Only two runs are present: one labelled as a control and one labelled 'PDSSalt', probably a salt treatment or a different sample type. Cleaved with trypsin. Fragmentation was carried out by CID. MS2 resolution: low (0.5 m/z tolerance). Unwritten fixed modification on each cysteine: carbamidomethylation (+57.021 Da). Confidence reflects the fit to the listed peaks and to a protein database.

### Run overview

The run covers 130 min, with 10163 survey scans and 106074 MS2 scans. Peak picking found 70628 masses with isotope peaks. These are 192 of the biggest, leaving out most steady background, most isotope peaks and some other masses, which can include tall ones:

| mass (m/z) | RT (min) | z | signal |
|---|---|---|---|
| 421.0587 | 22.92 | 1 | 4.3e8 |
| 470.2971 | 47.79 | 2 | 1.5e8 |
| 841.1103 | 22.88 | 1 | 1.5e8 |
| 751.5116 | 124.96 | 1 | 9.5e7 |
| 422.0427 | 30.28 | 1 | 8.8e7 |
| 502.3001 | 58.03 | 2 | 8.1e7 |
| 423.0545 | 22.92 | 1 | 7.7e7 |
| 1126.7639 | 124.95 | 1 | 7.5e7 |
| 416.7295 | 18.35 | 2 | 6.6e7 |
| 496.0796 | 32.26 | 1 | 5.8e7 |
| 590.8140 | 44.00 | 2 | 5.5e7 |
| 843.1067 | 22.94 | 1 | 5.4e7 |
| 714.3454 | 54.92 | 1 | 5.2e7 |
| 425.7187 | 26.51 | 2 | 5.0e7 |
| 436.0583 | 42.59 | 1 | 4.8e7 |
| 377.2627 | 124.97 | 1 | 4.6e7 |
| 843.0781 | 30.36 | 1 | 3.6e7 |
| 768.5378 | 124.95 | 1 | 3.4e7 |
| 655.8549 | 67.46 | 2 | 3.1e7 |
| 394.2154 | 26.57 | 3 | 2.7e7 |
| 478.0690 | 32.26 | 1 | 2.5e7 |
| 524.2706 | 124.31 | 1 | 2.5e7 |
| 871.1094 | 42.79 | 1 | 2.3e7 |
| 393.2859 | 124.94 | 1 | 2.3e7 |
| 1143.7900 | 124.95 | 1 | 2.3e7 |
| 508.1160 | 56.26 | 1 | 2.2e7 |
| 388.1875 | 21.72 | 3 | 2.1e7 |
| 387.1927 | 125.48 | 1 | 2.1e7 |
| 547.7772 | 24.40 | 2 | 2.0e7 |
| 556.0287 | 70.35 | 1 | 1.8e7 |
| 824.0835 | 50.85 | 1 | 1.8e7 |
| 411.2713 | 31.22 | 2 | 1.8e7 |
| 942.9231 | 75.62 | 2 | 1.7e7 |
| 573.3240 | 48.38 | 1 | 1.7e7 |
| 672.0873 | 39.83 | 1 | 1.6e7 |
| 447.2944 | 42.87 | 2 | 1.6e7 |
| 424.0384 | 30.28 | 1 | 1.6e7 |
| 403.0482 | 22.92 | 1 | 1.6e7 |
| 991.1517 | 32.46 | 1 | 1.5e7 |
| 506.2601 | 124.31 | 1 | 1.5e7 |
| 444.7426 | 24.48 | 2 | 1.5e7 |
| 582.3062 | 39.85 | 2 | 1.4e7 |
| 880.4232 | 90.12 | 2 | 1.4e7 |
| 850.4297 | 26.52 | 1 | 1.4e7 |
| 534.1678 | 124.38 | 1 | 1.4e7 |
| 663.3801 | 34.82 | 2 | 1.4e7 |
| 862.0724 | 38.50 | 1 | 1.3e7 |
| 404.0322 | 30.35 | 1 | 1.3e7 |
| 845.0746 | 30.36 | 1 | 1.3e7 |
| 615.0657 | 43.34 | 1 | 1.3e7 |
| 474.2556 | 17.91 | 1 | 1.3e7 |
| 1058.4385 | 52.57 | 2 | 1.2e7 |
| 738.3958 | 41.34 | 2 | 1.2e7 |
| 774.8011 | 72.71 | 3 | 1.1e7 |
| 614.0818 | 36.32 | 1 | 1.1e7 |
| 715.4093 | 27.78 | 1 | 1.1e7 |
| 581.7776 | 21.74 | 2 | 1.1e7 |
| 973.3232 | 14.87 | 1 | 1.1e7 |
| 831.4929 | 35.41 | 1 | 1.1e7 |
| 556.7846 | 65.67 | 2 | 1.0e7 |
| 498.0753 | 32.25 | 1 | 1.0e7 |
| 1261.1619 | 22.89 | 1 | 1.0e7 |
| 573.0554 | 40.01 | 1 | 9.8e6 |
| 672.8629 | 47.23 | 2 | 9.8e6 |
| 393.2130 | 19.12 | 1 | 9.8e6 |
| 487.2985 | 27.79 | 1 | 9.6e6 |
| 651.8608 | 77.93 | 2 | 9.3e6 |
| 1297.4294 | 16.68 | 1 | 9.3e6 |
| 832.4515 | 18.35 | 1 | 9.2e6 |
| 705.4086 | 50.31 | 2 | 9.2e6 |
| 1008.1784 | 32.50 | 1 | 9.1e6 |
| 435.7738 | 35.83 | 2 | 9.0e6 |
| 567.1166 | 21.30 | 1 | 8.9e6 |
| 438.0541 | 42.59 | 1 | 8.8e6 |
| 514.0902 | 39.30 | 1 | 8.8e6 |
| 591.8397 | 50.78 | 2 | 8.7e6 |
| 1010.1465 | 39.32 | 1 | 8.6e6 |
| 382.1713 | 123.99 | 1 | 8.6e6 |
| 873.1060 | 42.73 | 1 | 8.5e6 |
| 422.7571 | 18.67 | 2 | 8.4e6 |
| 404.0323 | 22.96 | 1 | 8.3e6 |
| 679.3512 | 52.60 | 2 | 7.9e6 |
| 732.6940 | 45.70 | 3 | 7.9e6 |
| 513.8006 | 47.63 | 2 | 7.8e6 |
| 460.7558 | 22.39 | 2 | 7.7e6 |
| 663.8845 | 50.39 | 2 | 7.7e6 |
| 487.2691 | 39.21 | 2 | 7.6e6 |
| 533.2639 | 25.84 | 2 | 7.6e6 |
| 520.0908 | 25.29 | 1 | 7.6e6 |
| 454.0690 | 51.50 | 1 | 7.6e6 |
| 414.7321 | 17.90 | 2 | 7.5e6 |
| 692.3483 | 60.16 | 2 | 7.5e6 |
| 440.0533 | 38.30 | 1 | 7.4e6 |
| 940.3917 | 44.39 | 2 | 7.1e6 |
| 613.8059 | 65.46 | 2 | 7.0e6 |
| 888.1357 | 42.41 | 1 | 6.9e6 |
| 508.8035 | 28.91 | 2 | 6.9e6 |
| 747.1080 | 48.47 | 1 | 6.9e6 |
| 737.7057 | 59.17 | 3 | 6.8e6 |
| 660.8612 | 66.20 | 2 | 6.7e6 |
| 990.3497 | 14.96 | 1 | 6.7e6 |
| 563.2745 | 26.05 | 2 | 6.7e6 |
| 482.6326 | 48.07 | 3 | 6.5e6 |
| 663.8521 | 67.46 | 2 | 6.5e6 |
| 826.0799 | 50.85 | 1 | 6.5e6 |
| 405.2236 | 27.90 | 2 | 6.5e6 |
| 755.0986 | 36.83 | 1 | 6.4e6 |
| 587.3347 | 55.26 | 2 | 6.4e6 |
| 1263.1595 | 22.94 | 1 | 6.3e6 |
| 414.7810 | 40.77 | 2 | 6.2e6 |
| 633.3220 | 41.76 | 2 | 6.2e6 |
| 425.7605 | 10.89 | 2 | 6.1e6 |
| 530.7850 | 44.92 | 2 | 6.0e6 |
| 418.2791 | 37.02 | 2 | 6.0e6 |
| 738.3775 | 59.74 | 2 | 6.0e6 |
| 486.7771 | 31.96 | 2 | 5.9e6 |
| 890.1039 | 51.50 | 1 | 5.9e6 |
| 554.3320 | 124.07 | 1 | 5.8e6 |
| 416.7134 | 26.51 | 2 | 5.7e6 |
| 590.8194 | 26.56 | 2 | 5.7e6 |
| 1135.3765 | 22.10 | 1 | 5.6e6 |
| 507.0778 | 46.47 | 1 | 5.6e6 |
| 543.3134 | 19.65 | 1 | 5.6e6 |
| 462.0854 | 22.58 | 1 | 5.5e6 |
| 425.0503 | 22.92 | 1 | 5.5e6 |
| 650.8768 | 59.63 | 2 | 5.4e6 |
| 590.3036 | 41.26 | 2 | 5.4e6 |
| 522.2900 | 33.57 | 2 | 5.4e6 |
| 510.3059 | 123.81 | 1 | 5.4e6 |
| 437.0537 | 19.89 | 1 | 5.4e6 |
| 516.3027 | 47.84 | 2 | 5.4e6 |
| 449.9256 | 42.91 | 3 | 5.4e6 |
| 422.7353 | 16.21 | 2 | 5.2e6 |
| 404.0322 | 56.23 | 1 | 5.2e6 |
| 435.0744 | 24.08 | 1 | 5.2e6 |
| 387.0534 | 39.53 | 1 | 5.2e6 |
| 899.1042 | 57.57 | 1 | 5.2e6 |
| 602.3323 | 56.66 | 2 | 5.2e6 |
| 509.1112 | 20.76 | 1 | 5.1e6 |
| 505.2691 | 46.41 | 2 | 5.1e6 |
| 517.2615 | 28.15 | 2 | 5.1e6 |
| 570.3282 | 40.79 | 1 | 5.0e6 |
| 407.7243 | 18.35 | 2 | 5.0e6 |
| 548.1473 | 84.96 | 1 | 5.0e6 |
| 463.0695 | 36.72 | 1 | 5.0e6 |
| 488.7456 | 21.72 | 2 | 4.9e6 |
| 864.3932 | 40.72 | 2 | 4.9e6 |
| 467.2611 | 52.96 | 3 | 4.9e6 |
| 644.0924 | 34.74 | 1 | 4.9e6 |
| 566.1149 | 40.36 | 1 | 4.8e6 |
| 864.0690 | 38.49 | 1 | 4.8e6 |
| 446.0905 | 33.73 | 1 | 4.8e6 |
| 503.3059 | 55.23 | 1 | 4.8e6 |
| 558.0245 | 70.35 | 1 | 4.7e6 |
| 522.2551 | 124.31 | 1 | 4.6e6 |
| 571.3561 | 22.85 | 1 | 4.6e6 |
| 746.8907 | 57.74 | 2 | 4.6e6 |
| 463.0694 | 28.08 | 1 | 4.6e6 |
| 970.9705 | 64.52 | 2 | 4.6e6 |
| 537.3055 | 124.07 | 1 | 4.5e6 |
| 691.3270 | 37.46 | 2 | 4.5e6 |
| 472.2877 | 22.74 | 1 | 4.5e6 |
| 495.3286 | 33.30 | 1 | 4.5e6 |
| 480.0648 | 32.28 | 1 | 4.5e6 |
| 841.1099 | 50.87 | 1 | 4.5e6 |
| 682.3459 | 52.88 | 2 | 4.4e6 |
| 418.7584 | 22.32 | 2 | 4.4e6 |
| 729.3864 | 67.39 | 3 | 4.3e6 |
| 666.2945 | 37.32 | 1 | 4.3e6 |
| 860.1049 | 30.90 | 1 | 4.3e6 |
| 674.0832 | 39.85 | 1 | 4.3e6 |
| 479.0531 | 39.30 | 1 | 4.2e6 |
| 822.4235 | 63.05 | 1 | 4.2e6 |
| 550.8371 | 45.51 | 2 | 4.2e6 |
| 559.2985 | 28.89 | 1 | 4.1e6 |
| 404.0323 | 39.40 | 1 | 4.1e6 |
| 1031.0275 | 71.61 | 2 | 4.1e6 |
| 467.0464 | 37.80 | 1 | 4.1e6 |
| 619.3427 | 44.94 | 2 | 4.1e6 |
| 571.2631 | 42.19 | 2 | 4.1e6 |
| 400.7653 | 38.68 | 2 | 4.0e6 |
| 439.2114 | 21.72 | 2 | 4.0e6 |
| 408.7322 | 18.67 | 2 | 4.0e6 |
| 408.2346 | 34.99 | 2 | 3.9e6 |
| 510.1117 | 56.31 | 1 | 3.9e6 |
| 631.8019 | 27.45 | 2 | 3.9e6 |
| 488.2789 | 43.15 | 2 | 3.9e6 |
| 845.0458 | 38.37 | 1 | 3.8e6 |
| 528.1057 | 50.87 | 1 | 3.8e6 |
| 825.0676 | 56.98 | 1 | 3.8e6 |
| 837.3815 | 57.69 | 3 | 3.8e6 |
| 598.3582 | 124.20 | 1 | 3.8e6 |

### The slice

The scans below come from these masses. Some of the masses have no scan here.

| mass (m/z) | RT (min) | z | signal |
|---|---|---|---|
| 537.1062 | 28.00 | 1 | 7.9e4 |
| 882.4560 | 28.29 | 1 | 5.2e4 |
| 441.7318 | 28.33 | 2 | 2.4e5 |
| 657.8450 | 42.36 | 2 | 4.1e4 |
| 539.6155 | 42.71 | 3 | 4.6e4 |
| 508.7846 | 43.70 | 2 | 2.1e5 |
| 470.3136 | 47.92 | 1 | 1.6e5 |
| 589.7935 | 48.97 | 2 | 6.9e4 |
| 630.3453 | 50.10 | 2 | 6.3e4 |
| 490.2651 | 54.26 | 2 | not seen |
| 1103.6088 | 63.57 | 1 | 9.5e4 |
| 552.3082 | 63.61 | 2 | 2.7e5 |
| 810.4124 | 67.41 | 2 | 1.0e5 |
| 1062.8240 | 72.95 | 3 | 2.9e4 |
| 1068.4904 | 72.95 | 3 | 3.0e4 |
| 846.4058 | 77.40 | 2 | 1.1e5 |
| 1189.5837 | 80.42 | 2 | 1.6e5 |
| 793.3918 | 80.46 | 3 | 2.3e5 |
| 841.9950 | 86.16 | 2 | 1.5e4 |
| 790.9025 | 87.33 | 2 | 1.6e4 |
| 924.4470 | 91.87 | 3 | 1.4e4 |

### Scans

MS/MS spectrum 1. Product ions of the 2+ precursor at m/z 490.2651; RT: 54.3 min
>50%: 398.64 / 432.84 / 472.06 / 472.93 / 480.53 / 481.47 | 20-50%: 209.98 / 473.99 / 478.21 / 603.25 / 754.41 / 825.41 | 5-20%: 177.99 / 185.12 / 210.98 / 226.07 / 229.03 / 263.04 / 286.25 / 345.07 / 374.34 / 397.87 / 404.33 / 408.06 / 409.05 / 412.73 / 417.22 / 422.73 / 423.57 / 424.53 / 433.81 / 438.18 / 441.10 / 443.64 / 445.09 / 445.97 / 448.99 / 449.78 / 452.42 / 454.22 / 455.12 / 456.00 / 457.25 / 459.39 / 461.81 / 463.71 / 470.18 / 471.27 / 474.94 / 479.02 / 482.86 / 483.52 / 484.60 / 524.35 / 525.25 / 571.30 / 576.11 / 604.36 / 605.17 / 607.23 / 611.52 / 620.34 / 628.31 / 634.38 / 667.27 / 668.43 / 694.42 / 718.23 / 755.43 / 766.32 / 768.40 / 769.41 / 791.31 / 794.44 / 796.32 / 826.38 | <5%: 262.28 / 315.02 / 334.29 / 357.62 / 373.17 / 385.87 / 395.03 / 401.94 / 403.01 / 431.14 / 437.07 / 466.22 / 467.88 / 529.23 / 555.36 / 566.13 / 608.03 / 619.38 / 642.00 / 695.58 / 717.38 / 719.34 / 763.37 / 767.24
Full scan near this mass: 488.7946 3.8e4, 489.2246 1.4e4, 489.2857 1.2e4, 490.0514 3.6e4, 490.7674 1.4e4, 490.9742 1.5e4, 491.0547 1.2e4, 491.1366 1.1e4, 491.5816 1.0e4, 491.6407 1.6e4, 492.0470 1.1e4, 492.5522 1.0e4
Peak assignments: y4 at 478.21, y5 at 607.23, y6 at 754.41, y7 at 825.41, y8²⁺ at 461.81, b3 at 226.07, b4 at 373.17, precursor-H2O²⁺ at 481.47, y5+i at 608.03, y6+i at 755.43, y7+i at 826.38
Best hit: GPAFEFLAK
Confidence: uncertain

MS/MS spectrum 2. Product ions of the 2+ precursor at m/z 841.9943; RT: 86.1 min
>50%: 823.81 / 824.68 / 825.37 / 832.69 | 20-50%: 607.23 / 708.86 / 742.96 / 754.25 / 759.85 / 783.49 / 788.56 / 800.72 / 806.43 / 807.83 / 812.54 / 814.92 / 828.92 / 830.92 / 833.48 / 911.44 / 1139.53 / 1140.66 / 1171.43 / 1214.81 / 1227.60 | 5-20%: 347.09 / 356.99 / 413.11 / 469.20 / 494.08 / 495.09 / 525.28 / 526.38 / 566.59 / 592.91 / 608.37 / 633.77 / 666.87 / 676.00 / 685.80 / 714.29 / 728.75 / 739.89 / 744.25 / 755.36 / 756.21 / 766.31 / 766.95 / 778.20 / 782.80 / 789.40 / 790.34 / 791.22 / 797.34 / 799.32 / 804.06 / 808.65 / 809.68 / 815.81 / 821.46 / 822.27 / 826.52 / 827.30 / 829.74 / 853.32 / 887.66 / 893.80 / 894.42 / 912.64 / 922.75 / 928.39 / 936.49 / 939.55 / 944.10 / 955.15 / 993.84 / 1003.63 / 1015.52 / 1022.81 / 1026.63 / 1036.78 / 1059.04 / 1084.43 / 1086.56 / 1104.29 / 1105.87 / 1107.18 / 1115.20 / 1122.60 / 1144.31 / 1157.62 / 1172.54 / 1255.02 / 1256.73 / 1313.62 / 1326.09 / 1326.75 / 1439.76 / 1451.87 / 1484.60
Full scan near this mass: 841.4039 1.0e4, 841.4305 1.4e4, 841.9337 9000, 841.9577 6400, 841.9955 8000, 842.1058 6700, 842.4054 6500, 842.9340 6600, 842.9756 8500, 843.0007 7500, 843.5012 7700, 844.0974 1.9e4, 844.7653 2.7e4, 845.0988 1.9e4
Peak assignments: y9 at 939.55, y10 at 1086.56, y11 at 1157.62, y12 at 1214.81, y13 at 1313.62, y16²⁺ at 806.43, b5 at 469.20, b8 at 744.25, b13 at 1227.60, b14 at 1326.75, b15 at 1439.76, precursor-H2O²⁺ at 832.69
Best hit: AQLGVGAFADALLVIPK
Confidence: secure

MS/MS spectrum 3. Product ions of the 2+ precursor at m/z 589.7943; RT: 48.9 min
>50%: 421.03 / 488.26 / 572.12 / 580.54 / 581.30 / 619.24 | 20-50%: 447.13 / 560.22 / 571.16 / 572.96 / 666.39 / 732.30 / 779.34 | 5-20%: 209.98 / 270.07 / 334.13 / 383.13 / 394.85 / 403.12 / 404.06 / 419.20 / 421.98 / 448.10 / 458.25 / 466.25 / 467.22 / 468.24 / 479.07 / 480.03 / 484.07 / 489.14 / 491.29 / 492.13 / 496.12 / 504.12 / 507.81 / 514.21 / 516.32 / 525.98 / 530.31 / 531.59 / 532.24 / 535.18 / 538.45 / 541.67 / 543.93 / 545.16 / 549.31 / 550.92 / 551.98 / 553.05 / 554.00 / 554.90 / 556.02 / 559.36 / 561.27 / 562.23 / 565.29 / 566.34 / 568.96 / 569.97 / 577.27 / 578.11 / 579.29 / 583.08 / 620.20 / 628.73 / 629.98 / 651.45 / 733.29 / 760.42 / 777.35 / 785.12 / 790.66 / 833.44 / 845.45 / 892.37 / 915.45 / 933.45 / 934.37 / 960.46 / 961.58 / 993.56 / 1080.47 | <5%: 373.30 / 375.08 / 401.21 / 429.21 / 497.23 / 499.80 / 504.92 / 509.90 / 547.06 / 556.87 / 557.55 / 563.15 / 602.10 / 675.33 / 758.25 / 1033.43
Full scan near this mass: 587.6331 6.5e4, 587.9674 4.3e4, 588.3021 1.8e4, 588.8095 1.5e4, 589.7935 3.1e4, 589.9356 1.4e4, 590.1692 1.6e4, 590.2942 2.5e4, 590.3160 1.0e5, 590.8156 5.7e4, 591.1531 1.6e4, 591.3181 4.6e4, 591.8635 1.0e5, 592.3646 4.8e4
Peak assignments: y3 at 403.12, y4 at 504.12, y5 at 619.24, y6 at 732.30, y7 at 845.45, y8 at 960.46, b3 at 334.13, b4 at 447.13, b5 at 560.22, b6 at 675.33, b4-H2O at 429.21, b7-H2O at 758.25, a4 at 419.20, a5 at 532.24, precursor-H2O²⁺ at 580.54, b4+i at 448.10, b5+i at 561.27, y5+i at 620.20, y6+i at 733.29, y8+i at 961.58
Best hit: AFDLIDTNNR
Confidence: secure

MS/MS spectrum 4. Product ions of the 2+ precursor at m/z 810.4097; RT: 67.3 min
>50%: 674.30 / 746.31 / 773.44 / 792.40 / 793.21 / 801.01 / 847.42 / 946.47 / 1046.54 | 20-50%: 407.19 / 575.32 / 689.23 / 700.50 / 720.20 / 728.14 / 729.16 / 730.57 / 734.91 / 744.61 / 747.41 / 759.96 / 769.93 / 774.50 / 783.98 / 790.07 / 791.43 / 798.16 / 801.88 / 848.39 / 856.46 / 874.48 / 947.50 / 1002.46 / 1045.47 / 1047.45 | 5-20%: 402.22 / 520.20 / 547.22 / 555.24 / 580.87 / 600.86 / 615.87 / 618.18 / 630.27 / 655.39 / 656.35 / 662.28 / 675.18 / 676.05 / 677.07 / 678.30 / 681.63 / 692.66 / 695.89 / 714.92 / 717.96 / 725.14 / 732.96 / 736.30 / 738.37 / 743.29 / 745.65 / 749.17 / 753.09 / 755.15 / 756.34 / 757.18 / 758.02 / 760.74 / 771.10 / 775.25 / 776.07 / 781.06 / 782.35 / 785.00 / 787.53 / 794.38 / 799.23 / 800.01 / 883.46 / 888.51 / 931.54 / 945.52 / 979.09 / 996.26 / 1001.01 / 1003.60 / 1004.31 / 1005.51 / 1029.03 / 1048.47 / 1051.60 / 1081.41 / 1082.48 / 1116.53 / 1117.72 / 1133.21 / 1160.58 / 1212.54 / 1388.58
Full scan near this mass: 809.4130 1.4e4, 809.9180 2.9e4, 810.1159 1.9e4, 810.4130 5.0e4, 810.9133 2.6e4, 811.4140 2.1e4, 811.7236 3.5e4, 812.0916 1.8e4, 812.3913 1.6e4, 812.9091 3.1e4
Peak assignments: y4 at 402.22, y6 at 618.18, y7 at 689.23, y8 at 746.31, y9 at 847.42, y10 at 946.47, y11 at 1045.47, y12 at 1116.53, y14²⁺ at 700.50, b5 at 575.32, b6 at 674.30, b7 at 773.44, b8 at 874.48, b9 at 931.54, b10 at 1002.46, b14 at 1388.58, b6-H2O at 656.35, b8-H2O at 856.46, a5 at 547.22, precursor-H2O²⁺ at 801.01, b6+i at 675.18, y8+i at 747.41, b7+i at 774.50, y9+i at 848.39, y10+i at 947.50
Best hit: YGPWAVVTGATDGIGR
Confidence: secure

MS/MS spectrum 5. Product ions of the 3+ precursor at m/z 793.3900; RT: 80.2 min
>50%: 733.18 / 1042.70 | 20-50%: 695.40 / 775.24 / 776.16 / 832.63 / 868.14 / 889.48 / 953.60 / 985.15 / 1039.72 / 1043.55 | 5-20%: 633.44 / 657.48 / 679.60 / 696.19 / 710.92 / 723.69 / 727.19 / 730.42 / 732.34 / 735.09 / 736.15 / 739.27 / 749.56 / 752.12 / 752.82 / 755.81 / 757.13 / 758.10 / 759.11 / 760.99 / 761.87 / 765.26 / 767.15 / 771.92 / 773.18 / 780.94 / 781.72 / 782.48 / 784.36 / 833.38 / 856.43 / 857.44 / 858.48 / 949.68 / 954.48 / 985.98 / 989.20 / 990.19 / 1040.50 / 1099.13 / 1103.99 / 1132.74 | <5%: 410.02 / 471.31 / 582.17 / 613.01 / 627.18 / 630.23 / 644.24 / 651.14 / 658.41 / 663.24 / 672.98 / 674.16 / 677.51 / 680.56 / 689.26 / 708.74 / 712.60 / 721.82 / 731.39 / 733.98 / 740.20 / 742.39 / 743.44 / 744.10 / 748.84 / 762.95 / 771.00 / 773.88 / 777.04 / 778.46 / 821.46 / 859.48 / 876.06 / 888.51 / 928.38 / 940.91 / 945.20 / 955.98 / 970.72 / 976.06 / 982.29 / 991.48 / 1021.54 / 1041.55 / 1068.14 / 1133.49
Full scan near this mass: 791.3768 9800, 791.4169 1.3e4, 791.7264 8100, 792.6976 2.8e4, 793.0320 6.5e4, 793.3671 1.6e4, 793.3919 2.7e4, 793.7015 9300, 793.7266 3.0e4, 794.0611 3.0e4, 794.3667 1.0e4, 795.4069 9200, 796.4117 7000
Peak assignments: y5 at 644.24, b5 at 471.31, b10 at 856.43, b19²⁺ at 868.14, b20²⁺ at 949.68, b21²⁺ at 985.15, b22²⁺ at 1042.70, b23²⁺ at 1099.13
Best hit: LANDGSGIGAALLAASHSQYADIY
Confidence: probable

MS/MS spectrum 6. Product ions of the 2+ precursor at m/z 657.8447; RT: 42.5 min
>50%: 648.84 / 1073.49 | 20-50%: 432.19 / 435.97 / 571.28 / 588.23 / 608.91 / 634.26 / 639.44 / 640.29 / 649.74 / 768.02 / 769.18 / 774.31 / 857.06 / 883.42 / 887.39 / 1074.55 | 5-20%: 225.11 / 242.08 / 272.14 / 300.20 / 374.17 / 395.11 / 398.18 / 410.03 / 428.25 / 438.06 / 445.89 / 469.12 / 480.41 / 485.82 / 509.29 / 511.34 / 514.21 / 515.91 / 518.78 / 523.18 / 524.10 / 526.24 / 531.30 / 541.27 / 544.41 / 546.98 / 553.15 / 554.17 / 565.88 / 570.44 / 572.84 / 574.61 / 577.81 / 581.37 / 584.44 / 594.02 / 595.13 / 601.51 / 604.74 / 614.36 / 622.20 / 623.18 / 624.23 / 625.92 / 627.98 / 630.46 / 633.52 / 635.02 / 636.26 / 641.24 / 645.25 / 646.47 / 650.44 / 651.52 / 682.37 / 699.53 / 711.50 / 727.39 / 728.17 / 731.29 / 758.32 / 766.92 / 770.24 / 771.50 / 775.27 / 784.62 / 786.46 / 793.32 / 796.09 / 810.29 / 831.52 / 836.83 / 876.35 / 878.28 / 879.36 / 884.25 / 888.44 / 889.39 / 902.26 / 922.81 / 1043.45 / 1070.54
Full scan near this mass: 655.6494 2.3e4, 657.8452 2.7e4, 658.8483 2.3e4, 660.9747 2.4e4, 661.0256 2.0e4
Peak assignments: y2 at 272.14, y3 at 432.19, y4 at 531.30, y5 at 588.23, y7 at 774.31, y8 at 887.39, y10 at 1073.49, b2 at 242.08, b4 at 428.25, b5 at 541.27, b7 at 727.39, b9 at 883.42, b10 at 1043.45, y4-NH3 at 514.21, b2-NH3 at 225.11, precursor-H2O²⁺ at 648.84, y7+i at 775.27, b9+i at 884.25, y8+i at 888.44, y10+i at 1074.55
Best hit: IQSVIDAGVCPR
Confidence: secure

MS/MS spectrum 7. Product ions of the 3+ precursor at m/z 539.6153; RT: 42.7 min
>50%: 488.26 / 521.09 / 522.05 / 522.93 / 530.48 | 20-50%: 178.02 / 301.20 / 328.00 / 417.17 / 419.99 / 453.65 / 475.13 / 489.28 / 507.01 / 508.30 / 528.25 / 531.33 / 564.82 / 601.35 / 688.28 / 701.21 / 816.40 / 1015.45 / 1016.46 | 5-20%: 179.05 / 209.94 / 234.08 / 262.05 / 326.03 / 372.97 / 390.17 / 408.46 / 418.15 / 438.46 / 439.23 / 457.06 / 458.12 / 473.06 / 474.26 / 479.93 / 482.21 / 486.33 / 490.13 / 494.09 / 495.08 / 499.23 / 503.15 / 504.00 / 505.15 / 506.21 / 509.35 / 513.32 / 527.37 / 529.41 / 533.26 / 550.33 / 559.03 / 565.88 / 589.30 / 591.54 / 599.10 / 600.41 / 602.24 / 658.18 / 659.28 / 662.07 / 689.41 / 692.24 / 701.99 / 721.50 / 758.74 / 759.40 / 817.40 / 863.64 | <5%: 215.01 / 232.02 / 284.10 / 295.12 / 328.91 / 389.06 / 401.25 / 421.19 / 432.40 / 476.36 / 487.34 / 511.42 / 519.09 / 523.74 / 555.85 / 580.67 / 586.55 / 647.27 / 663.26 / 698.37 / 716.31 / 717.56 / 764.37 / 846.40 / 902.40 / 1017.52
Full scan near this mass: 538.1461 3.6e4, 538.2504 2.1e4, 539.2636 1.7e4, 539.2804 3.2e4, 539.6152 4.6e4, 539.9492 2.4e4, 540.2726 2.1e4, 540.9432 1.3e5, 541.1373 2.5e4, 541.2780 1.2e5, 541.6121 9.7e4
Peak assignments: y4 at 488.26, y5 at 601.35, y5²⁺ at 301.20, y8²⁺ at 479.93, y13²⁺ at 758.74, b2 at 215.01, b8 at 902.40, b9 at 1015.45, b9²⁺ at 508.30, b10²⁺ at 564.82, b13²⁺ at 721.50, b4 or y3 at 417.17, b11²⁺ or y10²⁺ at 600.41, precursor-H2O³⁺ at 533.26, y5+i at 602.24, b9+i at 1016.46
Best hit: VDDSIKDEIIANQR selected as M+1
Confidence: secure

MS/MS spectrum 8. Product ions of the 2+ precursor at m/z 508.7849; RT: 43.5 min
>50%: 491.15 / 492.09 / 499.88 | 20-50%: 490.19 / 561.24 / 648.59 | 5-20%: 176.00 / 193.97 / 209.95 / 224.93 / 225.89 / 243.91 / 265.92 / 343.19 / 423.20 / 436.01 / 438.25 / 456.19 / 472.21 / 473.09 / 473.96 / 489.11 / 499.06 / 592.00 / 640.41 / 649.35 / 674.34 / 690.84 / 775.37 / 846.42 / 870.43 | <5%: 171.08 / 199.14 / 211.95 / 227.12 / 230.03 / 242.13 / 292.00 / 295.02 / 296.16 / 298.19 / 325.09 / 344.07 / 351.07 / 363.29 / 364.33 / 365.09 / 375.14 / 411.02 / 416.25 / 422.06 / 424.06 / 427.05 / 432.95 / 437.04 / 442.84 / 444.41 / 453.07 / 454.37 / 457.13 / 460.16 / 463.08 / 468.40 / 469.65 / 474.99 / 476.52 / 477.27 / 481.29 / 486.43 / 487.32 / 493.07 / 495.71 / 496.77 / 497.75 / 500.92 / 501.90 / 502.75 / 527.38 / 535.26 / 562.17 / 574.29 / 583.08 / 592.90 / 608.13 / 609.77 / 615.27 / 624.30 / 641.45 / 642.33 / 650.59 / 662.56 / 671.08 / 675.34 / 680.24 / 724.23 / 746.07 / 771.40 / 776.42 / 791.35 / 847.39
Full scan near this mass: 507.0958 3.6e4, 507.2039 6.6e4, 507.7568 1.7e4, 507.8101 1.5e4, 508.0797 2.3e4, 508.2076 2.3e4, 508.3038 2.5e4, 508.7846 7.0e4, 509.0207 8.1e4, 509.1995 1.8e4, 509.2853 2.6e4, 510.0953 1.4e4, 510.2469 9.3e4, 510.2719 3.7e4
Peak assignments: y3 at 375.14, y4 at 490.19, y5 at 561.24, y6 at 674.34, y7 at 775.37, y8 at 846.42, b2 at 171.08, b3 at 242.13, b4 at 343.19, b5 at 456.19, b7 at 642.33, b8 at 771.40, b9 at 870.43, y4-H2O at 472.21, b4-H2O at 325.09, b5-H2O at 438.25, b7-H2O at 624.30, precursor-H2O²⁺ at 499.88, b5+i at 457.13, y5+i at 562.17, y6+i at 675.34, y7+i at 776.42, y8+i at 847.39
Best hit: GLATIADEVK
Confidence: secure

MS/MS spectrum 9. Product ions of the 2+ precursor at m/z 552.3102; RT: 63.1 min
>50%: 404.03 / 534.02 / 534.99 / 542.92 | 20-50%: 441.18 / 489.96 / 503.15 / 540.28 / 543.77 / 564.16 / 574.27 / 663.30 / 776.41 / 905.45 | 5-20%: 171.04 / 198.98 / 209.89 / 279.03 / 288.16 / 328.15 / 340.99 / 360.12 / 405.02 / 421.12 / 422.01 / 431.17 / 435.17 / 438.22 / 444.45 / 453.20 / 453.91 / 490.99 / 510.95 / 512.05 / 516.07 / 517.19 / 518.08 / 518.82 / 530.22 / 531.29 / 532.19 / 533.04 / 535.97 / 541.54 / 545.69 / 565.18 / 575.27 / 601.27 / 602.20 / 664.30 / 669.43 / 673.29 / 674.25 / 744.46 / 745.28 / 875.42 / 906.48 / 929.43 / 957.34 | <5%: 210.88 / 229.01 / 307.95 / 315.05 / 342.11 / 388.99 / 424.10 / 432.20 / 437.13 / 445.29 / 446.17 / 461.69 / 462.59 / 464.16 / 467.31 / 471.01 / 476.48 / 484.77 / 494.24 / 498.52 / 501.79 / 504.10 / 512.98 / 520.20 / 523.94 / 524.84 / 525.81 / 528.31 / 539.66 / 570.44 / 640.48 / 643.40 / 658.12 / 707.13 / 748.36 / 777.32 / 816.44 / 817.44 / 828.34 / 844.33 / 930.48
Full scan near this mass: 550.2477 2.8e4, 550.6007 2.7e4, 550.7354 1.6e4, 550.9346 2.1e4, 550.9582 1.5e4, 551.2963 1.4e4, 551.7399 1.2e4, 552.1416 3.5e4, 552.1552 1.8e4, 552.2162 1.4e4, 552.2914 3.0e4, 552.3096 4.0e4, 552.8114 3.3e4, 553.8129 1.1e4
Peak assignments: y2 at 288.16, y3 at 435.17, y4 at 564.16, y5 at 663.30, y6 at 776.41, y7 at 905.45, y7²⁺ at 453.20, b2 at 198.98, b3 at 328.15, b4 at 441.18, b5 at 540.28, b6 at 669.43, b7 at 816.44, b8 at 929.43, a2 at 171.04, precursor-H2O²⁺ at 542.92, y4+i at 565.18, y5+i at 664.30, y6+i at 777.32, y7+i at 906.48, b8+i at 930.48
Best hit: VVELVEM[+15.9949]LR
Confidence: secure

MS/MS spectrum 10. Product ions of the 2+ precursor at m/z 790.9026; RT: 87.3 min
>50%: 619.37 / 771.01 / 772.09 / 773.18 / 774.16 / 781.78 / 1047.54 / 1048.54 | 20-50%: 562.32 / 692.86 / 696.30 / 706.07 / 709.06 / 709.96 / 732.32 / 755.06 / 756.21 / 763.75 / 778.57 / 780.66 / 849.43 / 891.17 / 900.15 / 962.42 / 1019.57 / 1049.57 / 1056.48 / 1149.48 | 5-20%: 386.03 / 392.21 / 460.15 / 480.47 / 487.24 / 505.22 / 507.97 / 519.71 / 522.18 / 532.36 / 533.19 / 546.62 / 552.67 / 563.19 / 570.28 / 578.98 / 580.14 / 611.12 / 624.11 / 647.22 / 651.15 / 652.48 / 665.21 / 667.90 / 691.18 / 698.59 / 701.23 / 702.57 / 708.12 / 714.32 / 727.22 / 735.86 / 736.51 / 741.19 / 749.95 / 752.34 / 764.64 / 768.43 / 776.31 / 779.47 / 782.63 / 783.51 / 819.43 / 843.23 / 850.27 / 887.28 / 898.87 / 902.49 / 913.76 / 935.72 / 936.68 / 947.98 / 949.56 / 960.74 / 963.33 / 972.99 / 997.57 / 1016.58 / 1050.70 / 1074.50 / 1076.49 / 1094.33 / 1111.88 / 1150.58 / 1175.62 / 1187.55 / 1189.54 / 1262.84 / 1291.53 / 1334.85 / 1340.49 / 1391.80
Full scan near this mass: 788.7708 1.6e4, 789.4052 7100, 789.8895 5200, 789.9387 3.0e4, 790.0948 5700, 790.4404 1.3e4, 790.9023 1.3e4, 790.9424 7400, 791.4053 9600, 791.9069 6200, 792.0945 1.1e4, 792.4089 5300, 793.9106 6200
Peak assignments: y4 at 392.21, y5 at 505.22, y6 at 562.32, y7 at 619.37, y8 at 732.32, y13 at 1187.55, y15 at 1391.80, y15²⁺ at 696.30, b8 at 849.43, b9 at 962.42, b10 at 1019.57, b11 at 1076.49, b12 at 1189.54, y5-H2O at 487.24, precursor-H2O²⁺ at 781.78, y6+i at 563.19, b8+i at 850.27, b9+i at 963.33
Best hit: [+42.0106]-M[+15.9949]FGGGLDIIGGLTGSK
Confidence: uncertain
Close rivals: [+42.0106]-M[+15.9949]FGGGLDIIGGITGSK, uncertain

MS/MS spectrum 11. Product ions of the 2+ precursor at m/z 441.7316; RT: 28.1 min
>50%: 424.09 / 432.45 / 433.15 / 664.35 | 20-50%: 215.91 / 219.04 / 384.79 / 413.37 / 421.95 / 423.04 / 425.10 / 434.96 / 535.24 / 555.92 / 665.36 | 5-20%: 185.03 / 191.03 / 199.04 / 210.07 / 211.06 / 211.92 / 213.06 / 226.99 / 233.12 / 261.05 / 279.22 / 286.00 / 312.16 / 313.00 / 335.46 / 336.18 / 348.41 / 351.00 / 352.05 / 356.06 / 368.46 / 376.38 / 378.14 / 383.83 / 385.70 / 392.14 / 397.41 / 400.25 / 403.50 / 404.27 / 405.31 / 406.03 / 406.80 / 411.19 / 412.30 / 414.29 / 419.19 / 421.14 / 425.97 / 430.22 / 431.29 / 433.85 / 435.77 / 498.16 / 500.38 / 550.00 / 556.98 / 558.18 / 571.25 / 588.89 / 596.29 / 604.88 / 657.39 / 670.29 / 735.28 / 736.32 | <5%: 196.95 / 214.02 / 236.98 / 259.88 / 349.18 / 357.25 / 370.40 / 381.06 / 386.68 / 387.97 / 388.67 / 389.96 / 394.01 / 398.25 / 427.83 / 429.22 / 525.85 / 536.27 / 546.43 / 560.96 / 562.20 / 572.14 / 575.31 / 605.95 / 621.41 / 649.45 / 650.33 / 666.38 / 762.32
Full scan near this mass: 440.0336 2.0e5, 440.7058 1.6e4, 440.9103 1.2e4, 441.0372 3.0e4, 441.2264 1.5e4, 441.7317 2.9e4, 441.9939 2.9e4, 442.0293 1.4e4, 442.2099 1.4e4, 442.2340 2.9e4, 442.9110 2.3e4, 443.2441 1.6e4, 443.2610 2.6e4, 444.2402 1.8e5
Peak assignments: y5 at 535.24, y6 at 664.35, y7 at 735.28, b2 at 219.04, y4-H2O at 430.22, a2 at 191.03, precursor-H2O²⁺ at 432.45, y5+i at 536.27, y6+i at 665.36
Best hit: FAESLTSK
Confidence: secure

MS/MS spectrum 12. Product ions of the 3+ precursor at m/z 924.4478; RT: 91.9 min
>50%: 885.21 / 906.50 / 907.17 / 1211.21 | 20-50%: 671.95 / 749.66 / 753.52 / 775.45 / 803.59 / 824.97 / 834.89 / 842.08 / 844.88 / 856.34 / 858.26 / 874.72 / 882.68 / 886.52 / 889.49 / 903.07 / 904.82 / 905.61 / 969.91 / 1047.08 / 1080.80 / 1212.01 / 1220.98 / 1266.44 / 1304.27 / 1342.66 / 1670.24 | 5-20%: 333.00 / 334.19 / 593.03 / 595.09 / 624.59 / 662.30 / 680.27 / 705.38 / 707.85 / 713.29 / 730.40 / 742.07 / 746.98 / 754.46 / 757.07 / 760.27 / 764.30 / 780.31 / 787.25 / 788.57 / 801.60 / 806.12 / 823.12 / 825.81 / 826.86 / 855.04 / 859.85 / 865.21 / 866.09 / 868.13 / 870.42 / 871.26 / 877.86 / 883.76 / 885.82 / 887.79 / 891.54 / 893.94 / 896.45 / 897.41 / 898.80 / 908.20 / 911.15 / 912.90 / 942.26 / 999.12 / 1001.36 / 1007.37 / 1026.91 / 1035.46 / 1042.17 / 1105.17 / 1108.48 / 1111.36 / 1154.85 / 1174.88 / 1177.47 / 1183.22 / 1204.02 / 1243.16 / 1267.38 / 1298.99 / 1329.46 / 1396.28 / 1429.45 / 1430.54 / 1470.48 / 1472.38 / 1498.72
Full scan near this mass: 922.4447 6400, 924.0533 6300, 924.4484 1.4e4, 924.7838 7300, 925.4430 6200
Peak assignments: y3 at 333.00, y6 at 662.30, y7 at 775.45, y12²⁺ at 671.95, y13²⁺ at 753.52, y17²⁺ at 969.91, b12 at 1266.44, b13 at 1429.45, b16²⁺ at 885.82, b17²⁺ at 942.26, b18²⁺ at 999.12, y8-H2O at 870.42, b11-H2O at 1177.47, b22-H2O²⁺ at 1211.21, b24-H2O²⁺ at 1304.27, y12 or y24²⁺ at 1342.66, b12+i at 1267.38, b13+i at 1430.54
Best hit: SDGPSLEFTCTAYPDEILIDTLSVK
Confidence: probable

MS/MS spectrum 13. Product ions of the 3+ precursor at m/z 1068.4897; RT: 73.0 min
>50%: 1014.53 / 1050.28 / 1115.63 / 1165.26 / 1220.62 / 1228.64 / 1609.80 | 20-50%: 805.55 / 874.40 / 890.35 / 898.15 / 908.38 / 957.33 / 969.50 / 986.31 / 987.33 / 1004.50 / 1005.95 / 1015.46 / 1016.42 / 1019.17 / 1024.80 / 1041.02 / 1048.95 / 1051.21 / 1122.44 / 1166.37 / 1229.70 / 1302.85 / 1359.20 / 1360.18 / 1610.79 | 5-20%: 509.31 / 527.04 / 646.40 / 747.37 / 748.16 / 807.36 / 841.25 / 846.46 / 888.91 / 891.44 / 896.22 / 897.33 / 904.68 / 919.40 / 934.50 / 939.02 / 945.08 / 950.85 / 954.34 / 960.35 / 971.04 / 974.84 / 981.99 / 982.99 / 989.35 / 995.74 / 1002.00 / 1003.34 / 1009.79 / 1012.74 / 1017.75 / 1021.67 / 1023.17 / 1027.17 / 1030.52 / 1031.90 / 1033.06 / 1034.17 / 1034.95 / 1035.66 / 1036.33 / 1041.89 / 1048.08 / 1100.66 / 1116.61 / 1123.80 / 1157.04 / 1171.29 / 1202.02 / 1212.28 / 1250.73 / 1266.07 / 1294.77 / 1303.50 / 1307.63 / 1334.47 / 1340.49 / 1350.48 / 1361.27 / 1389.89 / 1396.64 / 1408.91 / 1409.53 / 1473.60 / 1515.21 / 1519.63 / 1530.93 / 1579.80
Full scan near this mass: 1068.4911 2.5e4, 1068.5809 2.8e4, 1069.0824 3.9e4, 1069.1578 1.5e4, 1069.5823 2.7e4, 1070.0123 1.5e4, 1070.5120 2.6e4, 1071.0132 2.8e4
Peak assignments: y8 at 957.33, y21²⁺ at 1165.26, y23²⁺ at 1302.85, y24²⁺ at 1359.20, y25²⁺ at 1408.91, b7 at 874.40, b20²⁺ at 1123.80
Best hit: CPEVLFQPSM[+15.9949]IGMESSGIHETTYNSIMK selected as M+1
Confidence: outside chance
Close rivals: CPEVLFQPSMIGMESSGIHETTYNSIM[+15.9949]K selected as M+1, outside chance

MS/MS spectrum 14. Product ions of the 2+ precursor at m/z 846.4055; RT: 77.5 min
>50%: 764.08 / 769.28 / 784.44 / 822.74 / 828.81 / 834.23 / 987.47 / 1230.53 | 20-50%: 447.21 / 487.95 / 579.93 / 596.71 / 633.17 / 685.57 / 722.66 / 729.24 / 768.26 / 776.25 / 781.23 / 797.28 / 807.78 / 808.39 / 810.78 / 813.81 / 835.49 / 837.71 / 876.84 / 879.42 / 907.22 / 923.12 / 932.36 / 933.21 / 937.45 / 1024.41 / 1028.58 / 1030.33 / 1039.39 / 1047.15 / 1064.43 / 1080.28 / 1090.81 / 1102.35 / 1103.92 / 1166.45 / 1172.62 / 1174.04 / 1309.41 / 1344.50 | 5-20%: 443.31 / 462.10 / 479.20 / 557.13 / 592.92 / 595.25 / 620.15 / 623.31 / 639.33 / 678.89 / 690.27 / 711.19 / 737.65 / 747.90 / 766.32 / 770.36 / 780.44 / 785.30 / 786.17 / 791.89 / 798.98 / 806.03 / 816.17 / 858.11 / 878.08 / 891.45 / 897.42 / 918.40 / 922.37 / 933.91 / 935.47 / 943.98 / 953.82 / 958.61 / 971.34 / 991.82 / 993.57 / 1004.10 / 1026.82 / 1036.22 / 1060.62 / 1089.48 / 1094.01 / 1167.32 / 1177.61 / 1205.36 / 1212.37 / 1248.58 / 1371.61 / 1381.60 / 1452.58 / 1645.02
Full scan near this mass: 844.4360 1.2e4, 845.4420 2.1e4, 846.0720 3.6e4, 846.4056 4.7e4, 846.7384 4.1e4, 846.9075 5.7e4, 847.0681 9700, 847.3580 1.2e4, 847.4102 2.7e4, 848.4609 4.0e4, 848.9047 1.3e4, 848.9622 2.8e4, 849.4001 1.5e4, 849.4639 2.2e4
Peak assignments: y6 at 769.28, y8 at 987.47, y9 at 1102.35, y10 at 1230.53, y11 at 1344.50, b4 at 462.10, b7 at 776.25, y6+i at 770.36
Best hit: FSLNQDAFFEQFAK
Confidence: probable

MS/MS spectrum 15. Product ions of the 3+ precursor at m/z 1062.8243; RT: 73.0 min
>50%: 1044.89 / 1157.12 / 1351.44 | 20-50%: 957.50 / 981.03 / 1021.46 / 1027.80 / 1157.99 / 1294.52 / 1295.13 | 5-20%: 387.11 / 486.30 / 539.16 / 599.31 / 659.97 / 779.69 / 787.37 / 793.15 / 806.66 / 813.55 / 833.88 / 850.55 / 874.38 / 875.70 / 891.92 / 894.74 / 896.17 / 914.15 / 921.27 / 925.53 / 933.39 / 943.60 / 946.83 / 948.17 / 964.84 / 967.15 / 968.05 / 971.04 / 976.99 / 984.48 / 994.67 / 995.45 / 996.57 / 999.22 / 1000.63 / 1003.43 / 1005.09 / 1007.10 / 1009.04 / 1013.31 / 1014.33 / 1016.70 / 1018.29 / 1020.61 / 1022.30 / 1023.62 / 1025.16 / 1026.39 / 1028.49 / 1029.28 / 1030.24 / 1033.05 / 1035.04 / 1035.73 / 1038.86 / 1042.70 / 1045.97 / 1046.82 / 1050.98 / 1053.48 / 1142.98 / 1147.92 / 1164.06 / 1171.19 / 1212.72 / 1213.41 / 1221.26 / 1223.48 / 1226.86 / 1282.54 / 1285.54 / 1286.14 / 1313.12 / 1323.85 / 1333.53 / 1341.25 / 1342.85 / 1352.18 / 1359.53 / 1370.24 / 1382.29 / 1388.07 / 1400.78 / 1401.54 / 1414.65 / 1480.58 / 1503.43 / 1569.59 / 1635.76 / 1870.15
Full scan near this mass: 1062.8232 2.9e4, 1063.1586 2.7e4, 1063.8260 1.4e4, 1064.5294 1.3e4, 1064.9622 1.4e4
Peak assignments: y8 at 957.50, y10 at 1223.48, y13 at 1480.58, y21²⁺ at 1157.12, y22²⁺ at 1221.26, y23²⁺ at 1294.52, y24²⁺ at 1351.44, y25²⁺ at 1400.78, b3 at 387.11, b4 at 486.30, b5 at 599.31, b7 at 874.38, b12 at 1359.53, b19²⁺ at 1050.98, b11-NH3 or y23-H2O²⁺ at 1285.54
Best hit: CPEVLFQPSMIGMESSGIHETTYNSIMK
Confidence: probable

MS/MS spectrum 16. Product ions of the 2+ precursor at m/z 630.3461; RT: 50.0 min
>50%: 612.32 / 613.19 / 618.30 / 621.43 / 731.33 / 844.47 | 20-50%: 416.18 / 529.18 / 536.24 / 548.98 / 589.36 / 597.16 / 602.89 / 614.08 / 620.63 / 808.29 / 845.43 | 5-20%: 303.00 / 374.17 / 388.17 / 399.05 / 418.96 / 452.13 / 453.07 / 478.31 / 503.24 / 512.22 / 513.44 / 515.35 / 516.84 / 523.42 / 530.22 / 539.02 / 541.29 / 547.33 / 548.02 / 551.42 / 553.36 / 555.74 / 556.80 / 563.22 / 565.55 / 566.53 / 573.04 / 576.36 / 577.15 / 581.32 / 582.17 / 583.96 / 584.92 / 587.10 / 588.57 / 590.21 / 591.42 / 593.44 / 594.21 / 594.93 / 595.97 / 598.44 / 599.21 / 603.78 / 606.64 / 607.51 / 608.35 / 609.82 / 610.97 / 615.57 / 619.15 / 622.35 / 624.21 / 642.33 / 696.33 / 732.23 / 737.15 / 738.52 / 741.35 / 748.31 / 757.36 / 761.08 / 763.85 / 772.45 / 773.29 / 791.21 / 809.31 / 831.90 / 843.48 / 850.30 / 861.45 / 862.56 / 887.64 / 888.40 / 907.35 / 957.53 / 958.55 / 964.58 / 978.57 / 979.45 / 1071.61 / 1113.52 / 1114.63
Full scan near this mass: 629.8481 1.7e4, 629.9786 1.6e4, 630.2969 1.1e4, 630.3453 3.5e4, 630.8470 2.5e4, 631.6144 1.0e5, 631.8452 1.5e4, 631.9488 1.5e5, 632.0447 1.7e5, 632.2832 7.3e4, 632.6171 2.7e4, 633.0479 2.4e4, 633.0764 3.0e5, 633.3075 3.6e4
Peak assignments: y3 at 374.17, y4 at 503.24, y5 at 618.30, y6 at 731.33, y7 at 844.47, y8 at 957.53, y9 at 1071.61, y9²⁺ at 536.24, b3 at 303.00, b4 at 416.18, b5 at 529.18, b6 at 642.33, b7 at 757.36, b10 at 1113.52, b4-NH3 at 399.05, b5-NH3 at 512.22, a4 at 388.17, precursor-H2O²⁺ at 621.43, b5+i at 530.22, y5+i at 619.15, y6+i at 732.23, y7+i at 845.43, b10+i at 1114.63
Best hit: STNILLDENLK
Confidence: secure

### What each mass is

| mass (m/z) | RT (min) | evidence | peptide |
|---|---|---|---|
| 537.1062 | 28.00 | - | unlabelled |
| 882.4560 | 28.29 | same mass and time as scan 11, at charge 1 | FAESLTSK |
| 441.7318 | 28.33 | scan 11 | FAESLTSK |
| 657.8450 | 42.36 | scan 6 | IQSVIDAGVCPR |
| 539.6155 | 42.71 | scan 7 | VDDSIKDEIIANQR selected as M+1 |
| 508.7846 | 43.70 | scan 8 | GLATIADEVK |
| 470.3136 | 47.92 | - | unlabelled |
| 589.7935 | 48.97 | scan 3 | AFDLIDTNNR |
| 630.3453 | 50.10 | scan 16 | STNILLDENLK |
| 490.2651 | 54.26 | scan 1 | GPAFEFLAK (uncertain) |
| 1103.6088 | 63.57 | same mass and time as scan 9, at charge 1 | VVELVEM[+15.9949]LR |
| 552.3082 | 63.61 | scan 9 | VVELVEM[+15.9949]LR |
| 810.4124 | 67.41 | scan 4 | YGPWAVVTGATDGIGR |
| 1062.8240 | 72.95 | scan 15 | CPEVLFQPSMIGMESSGIHETTYNSIMK |
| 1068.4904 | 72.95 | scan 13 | CPEVLFQPSM[+15.9949]IGMESSGIHETTYNSIMK selected as M+1 (only a guess) |
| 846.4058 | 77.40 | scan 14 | FSLNQDAFFEQFAK |
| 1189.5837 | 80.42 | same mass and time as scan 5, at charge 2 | LANDGSGIGAALLAASHSQYADIY |
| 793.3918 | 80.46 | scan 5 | LANDGSGIGAALLAASHSQYADIY |
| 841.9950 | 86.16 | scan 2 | AQLGVGAFADALLVIPK |
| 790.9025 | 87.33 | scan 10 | [+42.0106]-M[+15.9949]FGGGLDIIGGLTGSK (I or L uncertain) |
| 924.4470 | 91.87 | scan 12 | SDGPSLEFTCTAYPDEILIDTLSVK |